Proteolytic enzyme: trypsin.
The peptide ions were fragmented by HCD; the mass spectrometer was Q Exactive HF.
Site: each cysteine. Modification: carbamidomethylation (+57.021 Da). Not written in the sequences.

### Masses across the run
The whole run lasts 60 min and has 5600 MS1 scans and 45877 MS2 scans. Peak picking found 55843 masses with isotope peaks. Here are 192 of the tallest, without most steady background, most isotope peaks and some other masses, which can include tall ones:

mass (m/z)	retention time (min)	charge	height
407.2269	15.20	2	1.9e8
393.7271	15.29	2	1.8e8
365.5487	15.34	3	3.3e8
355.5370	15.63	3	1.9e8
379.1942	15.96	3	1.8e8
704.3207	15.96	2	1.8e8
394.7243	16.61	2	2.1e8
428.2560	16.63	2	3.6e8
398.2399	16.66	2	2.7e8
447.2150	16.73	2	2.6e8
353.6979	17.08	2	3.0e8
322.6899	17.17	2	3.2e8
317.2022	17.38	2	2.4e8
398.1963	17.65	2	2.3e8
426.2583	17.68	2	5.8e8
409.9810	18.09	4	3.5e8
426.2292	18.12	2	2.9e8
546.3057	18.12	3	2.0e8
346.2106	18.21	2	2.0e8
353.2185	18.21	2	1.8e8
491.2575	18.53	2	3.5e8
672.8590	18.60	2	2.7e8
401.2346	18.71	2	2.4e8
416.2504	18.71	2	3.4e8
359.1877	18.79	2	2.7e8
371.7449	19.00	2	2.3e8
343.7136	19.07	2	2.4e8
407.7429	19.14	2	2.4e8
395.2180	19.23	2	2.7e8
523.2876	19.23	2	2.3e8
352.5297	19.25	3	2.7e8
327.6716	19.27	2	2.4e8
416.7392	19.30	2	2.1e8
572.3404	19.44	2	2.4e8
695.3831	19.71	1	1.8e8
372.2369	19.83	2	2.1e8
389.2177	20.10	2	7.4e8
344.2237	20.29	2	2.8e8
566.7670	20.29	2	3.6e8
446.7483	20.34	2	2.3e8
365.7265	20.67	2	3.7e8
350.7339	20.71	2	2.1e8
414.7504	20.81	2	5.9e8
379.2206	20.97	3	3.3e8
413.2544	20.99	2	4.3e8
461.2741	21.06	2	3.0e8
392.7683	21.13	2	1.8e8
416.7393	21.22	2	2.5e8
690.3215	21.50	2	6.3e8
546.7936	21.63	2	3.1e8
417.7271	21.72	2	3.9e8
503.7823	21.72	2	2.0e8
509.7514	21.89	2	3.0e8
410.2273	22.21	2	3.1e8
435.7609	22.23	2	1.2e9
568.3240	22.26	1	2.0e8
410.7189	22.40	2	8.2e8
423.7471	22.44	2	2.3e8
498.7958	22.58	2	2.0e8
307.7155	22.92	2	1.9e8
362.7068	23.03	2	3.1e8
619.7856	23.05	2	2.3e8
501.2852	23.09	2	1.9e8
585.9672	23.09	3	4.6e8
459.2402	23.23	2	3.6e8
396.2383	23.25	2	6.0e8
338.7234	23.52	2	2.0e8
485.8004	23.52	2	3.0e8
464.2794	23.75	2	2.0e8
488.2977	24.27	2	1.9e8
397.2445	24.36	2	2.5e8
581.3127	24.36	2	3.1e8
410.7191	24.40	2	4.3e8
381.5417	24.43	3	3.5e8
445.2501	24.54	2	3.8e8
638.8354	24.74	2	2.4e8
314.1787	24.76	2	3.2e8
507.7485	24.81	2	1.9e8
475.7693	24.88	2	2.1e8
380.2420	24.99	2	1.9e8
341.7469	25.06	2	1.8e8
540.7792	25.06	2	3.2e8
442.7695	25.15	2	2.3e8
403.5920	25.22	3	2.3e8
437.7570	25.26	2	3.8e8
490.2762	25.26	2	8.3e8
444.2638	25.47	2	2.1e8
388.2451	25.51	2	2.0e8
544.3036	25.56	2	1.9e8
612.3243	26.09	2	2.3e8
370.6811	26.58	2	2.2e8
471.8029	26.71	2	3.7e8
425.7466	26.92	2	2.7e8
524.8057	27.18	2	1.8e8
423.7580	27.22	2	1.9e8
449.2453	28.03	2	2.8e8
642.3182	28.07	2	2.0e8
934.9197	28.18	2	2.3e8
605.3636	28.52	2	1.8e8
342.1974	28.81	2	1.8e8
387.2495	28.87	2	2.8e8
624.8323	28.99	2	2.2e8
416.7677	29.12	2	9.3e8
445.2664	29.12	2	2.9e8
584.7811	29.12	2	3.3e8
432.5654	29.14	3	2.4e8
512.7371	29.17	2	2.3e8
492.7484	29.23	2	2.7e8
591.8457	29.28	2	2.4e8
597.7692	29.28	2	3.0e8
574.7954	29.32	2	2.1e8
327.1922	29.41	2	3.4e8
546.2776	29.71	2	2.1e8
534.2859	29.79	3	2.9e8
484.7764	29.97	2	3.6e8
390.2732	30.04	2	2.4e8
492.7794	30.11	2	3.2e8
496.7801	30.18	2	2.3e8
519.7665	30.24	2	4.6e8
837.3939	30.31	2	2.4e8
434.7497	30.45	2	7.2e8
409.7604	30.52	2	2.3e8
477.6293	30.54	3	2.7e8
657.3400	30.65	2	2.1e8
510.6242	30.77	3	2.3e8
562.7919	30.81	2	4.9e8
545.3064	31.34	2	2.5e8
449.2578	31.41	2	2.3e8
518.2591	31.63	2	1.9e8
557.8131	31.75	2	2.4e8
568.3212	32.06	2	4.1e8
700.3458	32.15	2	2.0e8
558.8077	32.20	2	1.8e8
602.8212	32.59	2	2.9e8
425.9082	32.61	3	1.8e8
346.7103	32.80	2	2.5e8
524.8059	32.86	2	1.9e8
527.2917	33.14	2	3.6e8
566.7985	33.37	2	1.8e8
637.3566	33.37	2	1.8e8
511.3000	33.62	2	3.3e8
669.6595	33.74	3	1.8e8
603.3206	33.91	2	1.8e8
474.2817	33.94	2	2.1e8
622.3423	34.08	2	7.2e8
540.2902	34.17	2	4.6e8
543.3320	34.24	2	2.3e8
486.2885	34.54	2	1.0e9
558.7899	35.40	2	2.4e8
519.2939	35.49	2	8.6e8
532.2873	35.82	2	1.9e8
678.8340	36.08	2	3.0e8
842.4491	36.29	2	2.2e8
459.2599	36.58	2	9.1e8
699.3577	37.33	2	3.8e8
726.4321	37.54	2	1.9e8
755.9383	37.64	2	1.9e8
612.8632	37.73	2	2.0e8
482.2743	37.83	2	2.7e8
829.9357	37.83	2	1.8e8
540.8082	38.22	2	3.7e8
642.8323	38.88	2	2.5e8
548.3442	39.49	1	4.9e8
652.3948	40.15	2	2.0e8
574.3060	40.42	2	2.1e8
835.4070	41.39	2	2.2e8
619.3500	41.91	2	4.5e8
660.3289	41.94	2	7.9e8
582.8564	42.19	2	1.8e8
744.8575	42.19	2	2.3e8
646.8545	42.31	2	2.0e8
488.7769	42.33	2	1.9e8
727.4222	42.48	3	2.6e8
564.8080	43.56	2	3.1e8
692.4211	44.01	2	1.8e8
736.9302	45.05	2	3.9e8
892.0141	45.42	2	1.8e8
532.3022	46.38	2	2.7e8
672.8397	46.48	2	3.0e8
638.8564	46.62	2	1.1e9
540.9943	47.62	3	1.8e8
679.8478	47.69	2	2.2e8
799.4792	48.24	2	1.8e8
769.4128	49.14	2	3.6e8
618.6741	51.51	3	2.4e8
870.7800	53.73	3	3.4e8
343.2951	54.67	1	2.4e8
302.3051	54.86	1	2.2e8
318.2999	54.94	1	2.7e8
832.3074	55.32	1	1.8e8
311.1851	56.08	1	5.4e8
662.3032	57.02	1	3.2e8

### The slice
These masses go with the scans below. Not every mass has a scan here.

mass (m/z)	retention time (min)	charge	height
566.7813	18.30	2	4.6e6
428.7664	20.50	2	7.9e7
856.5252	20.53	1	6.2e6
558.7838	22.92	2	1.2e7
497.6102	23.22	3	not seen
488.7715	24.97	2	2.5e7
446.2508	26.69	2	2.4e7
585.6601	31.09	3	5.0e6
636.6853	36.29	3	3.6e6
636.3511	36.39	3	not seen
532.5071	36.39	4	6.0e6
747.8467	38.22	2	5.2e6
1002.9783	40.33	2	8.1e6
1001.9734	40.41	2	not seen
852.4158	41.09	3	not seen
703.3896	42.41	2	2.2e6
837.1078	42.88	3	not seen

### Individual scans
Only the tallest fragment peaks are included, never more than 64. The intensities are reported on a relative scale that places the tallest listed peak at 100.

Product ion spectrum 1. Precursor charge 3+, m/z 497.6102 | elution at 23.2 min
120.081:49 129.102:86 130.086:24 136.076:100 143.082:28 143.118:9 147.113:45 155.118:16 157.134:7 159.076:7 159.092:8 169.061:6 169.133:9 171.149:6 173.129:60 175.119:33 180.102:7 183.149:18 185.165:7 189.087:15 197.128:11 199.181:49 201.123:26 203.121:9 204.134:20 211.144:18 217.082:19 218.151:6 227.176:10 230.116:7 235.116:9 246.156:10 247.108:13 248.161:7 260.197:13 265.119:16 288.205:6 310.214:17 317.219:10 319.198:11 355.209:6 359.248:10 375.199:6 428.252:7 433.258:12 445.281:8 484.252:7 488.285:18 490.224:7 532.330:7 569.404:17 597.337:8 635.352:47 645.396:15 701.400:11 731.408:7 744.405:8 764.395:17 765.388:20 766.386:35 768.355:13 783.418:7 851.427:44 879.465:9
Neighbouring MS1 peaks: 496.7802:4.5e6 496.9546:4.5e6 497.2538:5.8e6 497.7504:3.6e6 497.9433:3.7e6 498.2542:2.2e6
ID: HPVVVSQFIEHAK - 0.99
Interpreted peaks: y1 147.113; y2 218.151; y3 355.209; y4 484.252; y5 597.337; y6 744.405; b2 235.116; b4 433.258; b5 532.330; y1-H2O 129.102; y1-NH3 130.086; y2-NH3 201.123; imm F 120.081
Probable co-eluting peptide: AASEFEALR/2 at m/z 497.25, with b2 143.082; y1 175.119; b3 230.116; y2 288.205; y4 488.285; y5 635.352; y6 764.395; y7 851.427

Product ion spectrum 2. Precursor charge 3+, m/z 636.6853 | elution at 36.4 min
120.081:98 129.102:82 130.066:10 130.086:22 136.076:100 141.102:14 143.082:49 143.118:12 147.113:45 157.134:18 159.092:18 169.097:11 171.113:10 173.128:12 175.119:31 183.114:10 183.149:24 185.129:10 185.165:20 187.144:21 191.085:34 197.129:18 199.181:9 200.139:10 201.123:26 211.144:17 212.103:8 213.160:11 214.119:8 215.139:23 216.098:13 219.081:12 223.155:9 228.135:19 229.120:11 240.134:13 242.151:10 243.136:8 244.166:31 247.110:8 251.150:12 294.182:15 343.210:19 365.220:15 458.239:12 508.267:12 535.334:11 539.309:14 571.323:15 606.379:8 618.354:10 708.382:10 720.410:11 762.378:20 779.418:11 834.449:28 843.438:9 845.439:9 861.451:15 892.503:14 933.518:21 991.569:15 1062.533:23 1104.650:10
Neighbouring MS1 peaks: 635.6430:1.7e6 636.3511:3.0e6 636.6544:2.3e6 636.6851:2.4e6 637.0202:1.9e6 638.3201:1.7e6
ID: EKYGGLNVLVNNAGIAFK with an M+1 precursor - 0.99
Interpreted peaks: y1 147.113; y2 294.182; y3 365.220; y3(2+) 183.114; y7 720.410; y8 834.449; y9 933.518; b7 762.378; b8 861.451; y1-H2O 129.102; y1-NH3 130.086; b2-H2O 240.134; b8-H2O 843.438; int. GGL 228.135; int. AGI 242.151; imm F 120.081; imm Y 136.076

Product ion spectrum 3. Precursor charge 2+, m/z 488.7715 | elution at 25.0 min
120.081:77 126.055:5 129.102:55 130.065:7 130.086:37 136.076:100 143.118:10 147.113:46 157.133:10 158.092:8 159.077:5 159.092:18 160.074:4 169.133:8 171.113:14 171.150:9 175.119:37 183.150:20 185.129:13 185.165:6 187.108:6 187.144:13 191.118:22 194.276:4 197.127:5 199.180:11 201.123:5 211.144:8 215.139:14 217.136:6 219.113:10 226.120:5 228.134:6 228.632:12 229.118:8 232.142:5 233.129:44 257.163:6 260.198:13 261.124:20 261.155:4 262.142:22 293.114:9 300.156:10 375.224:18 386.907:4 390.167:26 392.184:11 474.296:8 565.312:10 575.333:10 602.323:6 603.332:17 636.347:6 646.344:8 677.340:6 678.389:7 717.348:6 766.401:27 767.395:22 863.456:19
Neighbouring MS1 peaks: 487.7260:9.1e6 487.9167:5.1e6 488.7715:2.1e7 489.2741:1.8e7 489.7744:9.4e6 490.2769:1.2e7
ID: IPYEVLDK - 0.99
Interpreted peaks: y1 147.113; y2 262.142; y3 375.224; y4 474.296; y5 603.332; y6 766.401; y7 863.456; b2 211.144; b5 602.323; y1-H2O 129.102; y1-NH3 130.086; a2 183.150; int. PYE 390.167; int. YEV 392.184; int. PYEVLD 717.348; imm Y 136.076

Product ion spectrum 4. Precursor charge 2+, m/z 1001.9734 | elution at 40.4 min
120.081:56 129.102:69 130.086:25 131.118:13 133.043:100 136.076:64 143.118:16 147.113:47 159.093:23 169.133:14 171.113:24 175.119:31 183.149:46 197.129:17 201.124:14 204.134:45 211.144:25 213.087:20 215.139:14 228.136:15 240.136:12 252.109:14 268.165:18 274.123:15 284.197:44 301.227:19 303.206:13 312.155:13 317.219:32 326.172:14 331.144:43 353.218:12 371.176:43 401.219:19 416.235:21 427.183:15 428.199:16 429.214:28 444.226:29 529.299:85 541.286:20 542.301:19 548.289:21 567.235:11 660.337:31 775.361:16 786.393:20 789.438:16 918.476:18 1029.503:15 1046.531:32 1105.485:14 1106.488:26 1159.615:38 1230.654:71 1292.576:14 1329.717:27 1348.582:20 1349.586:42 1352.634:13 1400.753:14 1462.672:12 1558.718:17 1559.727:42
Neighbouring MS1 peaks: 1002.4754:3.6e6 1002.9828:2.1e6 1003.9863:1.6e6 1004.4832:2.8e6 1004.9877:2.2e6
ID: LGICPIGWTNDDMPDLGK with an M+1 precursor - 0.99
Interpreted peaks: y1 147.113; y2 204.134; y3 317.219; y5 529.299; y6 660.337; y7 775.361; y10 1105.485; y12 1348.582; y14 1558.718; b2 171.113; b3 284.197; b4 444.226; b5 541.286; y1-H2O 129.102; y1-NH3 130.086; a2 143.118; a4 416.235; int. PIG 268.165; int. PDL 326.172; int. GIC 331.144; int. ICP 371.176; int. GICP 428.199; imm C(cam) 133.043; imm W 159.093; y10 M+1 1106.488; y12 M+1 1349.586; y14 M+1 1559.727

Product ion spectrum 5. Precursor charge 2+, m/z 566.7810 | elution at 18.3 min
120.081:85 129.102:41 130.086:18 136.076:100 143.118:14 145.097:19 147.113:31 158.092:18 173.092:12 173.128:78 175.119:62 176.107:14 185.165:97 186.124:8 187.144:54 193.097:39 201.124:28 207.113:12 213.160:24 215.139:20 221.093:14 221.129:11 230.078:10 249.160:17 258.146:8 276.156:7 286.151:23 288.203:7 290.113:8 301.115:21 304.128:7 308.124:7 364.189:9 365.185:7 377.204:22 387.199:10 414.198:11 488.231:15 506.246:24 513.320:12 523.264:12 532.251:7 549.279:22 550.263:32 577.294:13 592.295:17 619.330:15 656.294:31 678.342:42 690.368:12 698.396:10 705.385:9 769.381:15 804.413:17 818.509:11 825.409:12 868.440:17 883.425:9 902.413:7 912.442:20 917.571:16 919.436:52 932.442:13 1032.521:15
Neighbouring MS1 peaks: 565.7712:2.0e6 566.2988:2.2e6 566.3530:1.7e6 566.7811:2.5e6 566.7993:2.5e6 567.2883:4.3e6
ID: SIYLSSTM[Oxidation]SK - 0.99
Interpreted peaks: y1 147.113; y6 656.294; y7 769.381; y8 932.442; y9(2+) 523.264; b2 201.124; b3 364.189; y1-H2O 129.102; y1-NH3 130.086; y6-CH4SO 592.295; y8-CH4SO 868.440; a2 173.128; imm Y 136.076

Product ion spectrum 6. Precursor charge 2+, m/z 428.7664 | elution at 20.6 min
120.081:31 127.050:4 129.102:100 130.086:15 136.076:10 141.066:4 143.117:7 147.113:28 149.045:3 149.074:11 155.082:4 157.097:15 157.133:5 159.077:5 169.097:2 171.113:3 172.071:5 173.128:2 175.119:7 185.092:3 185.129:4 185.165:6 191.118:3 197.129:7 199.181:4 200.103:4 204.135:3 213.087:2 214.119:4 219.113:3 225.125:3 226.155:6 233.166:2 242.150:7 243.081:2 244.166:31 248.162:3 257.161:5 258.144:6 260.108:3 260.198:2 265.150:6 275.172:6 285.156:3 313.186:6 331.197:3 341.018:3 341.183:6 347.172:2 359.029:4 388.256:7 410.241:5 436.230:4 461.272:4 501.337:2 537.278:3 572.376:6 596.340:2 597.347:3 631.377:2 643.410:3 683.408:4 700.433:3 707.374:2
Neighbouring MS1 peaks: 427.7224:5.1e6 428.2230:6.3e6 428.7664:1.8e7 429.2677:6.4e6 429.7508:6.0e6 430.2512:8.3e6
ID: GVQAILQK - 0.90
Interpreted peaks: y1 147.113; y2 275.172; y3 388.256; y4 501.337; y5 572.376; y6 700.433; b2 157.097; b3 285.156; y1-NH3 130.086; y2-NH3 258.144; y6-NH3 683.408; a2 129.102; a3 257.161; int. AI-CO 157.133; int. AI 185.129; int. QA 200.103; int. LQ 242.150; int. QAI 313.186

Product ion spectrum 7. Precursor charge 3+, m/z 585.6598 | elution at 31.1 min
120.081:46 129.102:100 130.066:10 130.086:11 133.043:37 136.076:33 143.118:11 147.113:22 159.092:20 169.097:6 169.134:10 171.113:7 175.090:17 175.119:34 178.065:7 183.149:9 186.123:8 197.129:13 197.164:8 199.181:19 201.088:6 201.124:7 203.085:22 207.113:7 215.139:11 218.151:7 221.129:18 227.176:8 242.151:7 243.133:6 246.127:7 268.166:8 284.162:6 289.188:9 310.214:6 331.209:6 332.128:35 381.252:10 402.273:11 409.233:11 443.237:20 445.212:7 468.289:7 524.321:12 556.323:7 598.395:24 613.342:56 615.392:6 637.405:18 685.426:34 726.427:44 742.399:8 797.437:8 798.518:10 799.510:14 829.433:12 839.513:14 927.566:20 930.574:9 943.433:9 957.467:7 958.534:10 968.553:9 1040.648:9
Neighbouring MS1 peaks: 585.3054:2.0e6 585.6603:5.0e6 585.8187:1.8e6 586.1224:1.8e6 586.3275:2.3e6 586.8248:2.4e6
ID: AGKPIGLCCISPVLAAK - 0.99
Interpreted peaks: y1 147.113; y2 218.151; y3 289.188; y4 402.273; y6 598.395; y7 685.426; y8 798.518; y9 958.534; b6 524.321; b7 637.405; b8 797.437; b9 957.467; y1-H2O 129.102; y1-NH3 130.086; y2-NH3 201.124; b3-H2O(2+) 120.081; b4-NH3(2+) 169.097; int. PIG 268.166; int. SPV 284.162; int. PVL 310.214; int. PIGL 381.252; imm C(cam) 133.043

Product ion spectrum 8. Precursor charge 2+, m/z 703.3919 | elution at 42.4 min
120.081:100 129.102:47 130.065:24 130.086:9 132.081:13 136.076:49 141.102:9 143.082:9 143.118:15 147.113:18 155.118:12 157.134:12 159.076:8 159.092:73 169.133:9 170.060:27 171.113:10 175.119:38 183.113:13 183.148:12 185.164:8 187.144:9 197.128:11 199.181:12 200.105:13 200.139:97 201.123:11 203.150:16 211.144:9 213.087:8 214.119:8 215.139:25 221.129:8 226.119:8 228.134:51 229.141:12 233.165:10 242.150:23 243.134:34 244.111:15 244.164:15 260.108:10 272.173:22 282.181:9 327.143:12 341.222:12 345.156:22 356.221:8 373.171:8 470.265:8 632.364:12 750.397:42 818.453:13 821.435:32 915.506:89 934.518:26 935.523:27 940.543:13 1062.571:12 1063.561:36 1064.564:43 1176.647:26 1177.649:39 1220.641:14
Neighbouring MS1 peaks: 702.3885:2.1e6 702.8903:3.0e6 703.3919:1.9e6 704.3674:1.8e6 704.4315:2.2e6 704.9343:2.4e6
ID: NIIEIAPLAYMR with an M+2 precursor - 0.99
Interpreted peaks: y1 175.119; y6 750.397; y7 821.435; y8 934.518; y9 1063.561; y10 1176.647; b2 228.134; b3 341.222; b4 470.265; a2 200.139; int. IAP 282.181; int. IIE 356.221; imm Y 136.076; b2 M+1 229.141; y8 M+1 935.523; y9 M+1 1064.564; y10 M+1 1177.649

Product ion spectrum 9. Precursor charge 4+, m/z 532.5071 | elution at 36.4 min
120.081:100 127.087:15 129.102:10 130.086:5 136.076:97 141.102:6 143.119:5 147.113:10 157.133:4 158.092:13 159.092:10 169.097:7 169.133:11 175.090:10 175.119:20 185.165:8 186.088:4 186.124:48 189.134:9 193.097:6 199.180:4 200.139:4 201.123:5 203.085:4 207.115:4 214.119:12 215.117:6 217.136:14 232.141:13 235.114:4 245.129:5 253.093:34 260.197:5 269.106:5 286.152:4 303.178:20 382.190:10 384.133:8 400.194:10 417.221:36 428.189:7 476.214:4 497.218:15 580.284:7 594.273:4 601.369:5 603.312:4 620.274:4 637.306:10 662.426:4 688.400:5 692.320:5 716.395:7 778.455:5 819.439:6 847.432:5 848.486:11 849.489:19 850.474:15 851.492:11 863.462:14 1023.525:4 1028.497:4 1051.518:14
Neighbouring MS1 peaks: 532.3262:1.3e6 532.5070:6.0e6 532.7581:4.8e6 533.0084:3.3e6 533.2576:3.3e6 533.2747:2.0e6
ID: LMHDPFAMRPFFGYNAGR - 0.99
Interpreted peaks: y1 175.119; y2 232.141; y3 303.178; y4 417.221; y5 580.284; y6 637.306; y9 1028.497; b2 245.129; b3 382.190; b4 497.218; b5 594.273; y1-NH3 158.092; y2-NH3 215.117; y3-NH3 286.152; y4-NH3 400.194; y6-NH3 620.274; a2 217.136; int. AM-CO 175.090; int. NA 186.088; int. AM 203.085; int. HD 253.093; int. MH 269.106; int. MHD 384.133; imm F 120.081; imm Y 136.076

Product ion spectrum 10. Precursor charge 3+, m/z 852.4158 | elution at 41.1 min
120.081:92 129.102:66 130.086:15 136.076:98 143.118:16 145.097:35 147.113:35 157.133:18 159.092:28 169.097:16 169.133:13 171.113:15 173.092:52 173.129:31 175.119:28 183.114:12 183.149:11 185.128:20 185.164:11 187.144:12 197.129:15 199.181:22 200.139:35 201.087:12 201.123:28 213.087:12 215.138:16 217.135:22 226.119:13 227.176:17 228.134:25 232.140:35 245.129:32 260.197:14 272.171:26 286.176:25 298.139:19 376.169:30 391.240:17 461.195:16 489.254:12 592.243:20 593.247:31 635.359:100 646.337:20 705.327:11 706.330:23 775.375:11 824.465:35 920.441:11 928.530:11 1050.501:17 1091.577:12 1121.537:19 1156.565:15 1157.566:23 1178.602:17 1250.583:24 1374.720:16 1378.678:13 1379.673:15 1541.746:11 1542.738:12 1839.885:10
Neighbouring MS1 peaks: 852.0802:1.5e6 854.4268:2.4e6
ID: TAIAAEGTPAEYKEAFQEWIDGR with an M+2 precursor - 0.99
Interpreted peaks: y1 175.119; y2 232.140; y5 646.337; y6 775.375; y8 1050.501; y9 1121.537; y10 1250.583; y11 1378.678; y12 1541.746; b2 173.092; b3 286.176; a2 145.097; int. PAE 298.139; imm F 120.081; imm Y 136.076; imm W 159.092; y11 M+1 1379.673; y12 M+1 1542.738

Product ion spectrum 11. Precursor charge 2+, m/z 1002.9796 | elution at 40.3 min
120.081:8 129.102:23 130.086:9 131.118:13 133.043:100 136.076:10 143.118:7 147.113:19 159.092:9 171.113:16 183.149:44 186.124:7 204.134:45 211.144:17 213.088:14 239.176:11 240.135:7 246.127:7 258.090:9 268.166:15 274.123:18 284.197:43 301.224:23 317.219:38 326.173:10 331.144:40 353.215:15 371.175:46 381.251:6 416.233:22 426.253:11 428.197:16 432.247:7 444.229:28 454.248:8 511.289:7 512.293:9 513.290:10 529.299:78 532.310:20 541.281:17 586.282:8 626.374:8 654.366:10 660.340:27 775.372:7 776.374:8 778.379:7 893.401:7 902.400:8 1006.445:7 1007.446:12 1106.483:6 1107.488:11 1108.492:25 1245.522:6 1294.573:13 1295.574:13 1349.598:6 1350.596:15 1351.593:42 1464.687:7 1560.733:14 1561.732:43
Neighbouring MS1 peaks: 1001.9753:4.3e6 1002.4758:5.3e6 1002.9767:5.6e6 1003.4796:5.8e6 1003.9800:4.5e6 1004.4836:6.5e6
ID: LGICPIGWTNDDMPDLGK with an M+3 precursor - 0.98
Interpreted peaks: y1 147.113; y2 204.134; y3 317.219; y4 432.247; y5 529.299; y6 660.340; y7 775.372; b2 171.113; b3 284.197; b4 444.229; b5 541.281; b6 654.366; y1-H2O 129.102; y1-NH3 130.086; y2-H2O 186.124; y5-H2O 511.289; a2 143.118; a4 416.233; a5 513.290; a6 626.374; int. PIG 268.166; int. PDL 326.173; int. GIC 331.144; int. ICP 371.175; int. GICP 428.197; int. PIGW 454.248; imm C(cam) 133.043; imm W 159.092; y5-H2O M+1 512.293; y7 M+1 776.374

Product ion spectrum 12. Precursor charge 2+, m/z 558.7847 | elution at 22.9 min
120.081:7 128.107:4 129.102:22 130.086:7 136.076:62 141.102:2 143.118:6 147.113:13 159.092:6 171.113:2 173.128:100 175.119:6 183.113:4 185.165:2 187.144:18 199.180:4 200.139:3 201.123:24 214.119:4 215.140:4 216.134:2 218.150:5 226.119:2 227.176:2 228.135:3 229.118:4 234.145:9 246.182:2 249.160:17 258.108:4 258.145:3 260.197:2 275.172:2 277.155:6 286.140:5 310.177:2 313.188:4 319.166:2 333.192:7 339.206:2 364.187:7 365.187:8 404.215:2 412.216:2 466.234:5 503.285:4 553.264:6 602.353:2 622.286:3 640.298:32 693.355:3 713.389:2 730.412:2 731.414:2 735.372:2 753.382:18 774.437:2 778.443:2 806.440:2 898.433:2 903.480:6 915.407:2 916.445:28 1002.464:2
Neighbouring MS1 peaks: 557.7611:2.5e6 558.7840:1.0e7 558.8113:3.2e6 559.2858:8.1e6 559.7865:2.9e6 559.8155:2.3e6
Against scan 5, this peptide measures about 15.99 Da lighter. The peaks in common include scan 5's b2, b3 and y1. Moved by the same mass: that scan's y6 to 640.298, y7 to 753.382, y8 to 916.445.
ID: SIYLSSTMSK - 0.99
Interpreted peaks: y1 147.113; y2 234.145; y3 365.187; y4 466.234; y5 553.264; y6 640.298; y7 753.382; y8 916.445; b2 201.123; b3 364.187; y1-H2O 129.102; y1-NH3 130.086; y2-H2O 216.134; y6-H2O 622.286; y7-H2O 735.372; y8-H2O 898.433; b2-H2O 183.113; a2 173.128; int. IY-CO 249.160; int. IY 277.155; imm Y 136.076
Probable co-eluting peptide: LDGVQVVADAK/2 at m/z 557.81, with y2 218.150; b2 229.118; b3 286.140; y4 404.215; y5 503.285; y6 602.353; y7 730.412

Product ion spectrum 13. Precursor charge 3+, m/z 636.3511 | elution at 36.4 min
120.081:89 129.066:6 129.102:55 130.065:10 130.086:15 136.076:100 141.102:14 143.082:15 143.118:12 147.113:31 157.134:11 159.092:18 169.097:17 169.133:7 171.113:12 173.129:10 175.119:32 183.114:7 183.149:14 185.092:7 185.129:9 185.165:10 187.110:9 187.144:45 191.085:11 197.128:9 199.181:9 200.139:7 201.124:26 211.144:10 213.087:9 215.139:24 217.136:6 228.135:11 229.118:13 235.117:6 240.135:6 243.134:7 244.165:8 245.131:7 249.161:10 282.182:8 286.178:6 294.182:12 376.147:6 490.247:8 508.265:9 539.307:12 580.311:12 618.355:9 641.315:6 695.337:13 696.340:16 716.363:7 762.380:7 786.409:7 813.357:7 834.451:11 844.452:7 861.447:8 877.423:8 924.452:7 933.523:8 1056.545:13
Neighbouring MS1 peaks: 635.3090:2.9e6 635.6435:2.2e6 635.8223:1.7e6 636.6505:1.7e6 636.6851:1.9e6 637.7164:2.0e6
ID: EKYGGLNVLVNNAGIAFK - 0.90
Interpreted peaks: y1 147.113; y2 294.182; y3(2+) 183.114; y8 834.451; y9 933.523; b7 762.380; b8 861.447; y1-H2O 129.102; y1-NH3 130.086; b2-H2O 240.135; int. GGL 228.135; imm F 120.081; imm Y 136.076

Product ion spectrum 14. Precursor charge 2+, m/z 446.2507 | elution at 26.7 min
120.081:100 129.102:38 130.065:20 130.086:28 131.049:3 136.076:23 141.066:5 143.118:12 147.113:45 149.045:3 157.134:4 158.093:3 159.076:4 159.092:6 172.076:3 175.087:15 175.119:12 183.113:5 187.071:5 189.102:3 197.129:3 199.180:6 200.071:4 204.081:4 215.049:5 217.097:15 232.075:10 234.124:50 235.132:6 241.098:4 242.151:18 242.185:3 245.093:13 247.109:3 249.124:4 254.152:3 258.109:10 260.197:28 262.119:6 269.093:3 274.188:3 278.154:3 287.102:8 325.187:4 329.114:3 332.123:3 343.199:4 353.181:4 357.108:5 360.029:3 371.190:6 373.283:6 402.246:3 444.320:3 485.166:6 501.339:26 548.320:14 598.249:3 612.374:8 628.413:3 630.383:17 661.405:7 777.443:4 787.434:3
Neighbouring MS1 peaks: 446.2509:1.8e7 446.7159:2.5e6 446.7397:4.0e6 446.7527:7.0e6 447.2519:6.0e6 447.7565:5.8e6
ID: NFEGALLK - 0.99
Interpreted peaks: y1 147.113; y2 260.197; y3 373.283; y4 444.320; y5 501.339; y6 630.383; y7 777.443; b2 262.119; y1-H2O 129.102; y1-NH3 130.086; y2-H2O 242.185; y6-H2O 612.374; b2-NH3 245.093; a2 234.124; int. EG-CO 159.076; int. EG 187.071; int. GAL 242.151; int. EGA 258.109; int. EGAL 371.190; imm F 120.081

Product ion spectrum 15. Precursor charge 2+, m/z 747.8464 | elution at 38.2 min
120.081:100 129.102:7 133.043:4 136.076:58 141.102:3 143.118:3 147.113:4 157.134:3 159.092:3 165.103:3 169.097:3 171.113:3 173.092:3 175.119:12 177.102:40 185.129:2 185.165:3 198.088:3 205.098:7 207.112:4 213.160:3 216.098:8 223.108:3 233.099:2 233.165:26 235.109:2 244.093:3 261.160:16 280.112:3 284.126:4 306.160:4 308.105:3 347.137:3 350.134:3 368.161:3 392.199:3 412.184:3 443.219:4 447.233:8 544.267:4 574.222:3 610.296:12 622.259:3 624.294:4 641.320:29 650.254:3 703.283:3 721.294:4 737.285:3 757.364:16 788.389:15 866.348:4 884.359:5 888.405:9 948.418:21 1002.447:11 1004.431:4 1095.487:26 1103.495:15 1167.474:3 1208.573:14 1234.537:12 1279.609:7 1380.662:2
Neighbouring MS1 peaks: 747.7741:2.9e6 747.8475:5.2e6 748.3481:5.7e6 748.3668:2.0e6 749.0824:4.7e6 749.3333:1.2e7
ID: FLMTNMFYGGSAR - 0.99
Interpreted peaks: y1 175.119; y5 447.233; y6 610.296; y7 757.364; y8 888.405; y9 1002.447; y10 1103.495; y11 1234.537; b2 261.160; b3 392.199; a2 233.165; int. TN-H2O 198.088; int. TN 216.098; int. MTN 347.137; int. FYG 368.161; imm F 120.081; imm Y 136.076

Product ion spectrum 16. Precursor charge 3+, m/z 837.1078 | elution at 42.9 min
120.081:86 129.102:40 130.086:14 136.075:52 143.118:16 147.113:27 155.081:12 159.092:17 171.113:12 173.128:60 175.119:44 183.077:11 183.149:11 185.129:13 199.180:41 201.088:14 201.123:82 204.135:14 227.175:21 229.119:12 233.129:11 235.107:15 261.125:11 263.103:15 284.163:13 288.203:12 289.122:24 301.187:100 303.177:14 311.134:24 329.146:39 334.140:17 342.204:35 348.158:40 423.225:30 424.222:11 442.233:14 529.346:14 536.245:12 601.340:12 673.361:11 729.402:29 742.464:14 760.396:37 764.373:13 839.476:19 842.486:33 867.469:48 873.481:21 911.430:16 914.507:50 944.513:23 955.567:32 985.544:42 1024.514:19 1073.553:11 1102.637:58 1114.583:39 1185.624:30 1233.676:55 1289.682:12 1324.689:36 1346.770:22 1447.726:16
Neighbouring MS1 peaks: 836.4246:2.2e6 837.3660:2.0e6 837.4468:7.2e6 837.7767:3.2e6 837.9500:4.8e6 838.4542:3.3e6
ID: VEGRPGASLPPLDFEALSQELGAR - 0.90
Interpreted peaks: y1 175.119; y3 303.177; y6 673.361; y7 760.396; y8 873.481; y9 944.513; y10 1073.553; b2 229.119; b4 442.233; b9 867.469; b13 1289.682; b4-H2O 424.222; a2 201.123; a9 839.476; int. FEA 348.158; int. PPLD 423.225; imm F 120.081

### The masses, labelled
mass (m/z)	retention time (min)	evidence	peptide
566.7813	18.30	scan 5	SIYLSSTM[Oxidation]SK
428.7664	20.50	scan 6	GVQAILQK
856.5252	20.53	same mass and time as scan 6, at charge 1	GVQAILQK
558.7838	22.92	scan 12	SIYLSSTMSK
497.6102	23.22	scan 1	HPVVVSQFIEHAK
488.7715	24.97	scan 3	IPYEVLDK
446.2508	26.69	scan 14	NFEGALLK
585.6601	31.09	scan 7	AGKPIGLCCISPVLAAK
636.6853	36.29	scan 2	EKYGGLNVLVNNAGIAFK with an M+1 precursor
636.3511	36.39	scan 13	EKYGGLNVLVNNAGIAFK
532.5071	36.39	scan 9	LMHDPFAMRPFFGYNAGR
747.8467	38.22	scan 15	FLMTNMFYGGSAR
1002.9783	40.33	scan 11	LGICPIGWTNDDMPDLGK with an M+3 precursor
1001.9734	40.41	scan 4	LGICPIGWTNDDMPDLGK with an M+1 precursor
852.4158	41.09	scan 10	TAIAAEGTPAEYKEAFQEWIDGR with an M+2 precursor
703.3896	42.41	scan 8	NIIEIAPLAYMR with an M+2 precursor
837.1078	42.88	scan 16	VEGRPGASLPPLDFEALSQELGAR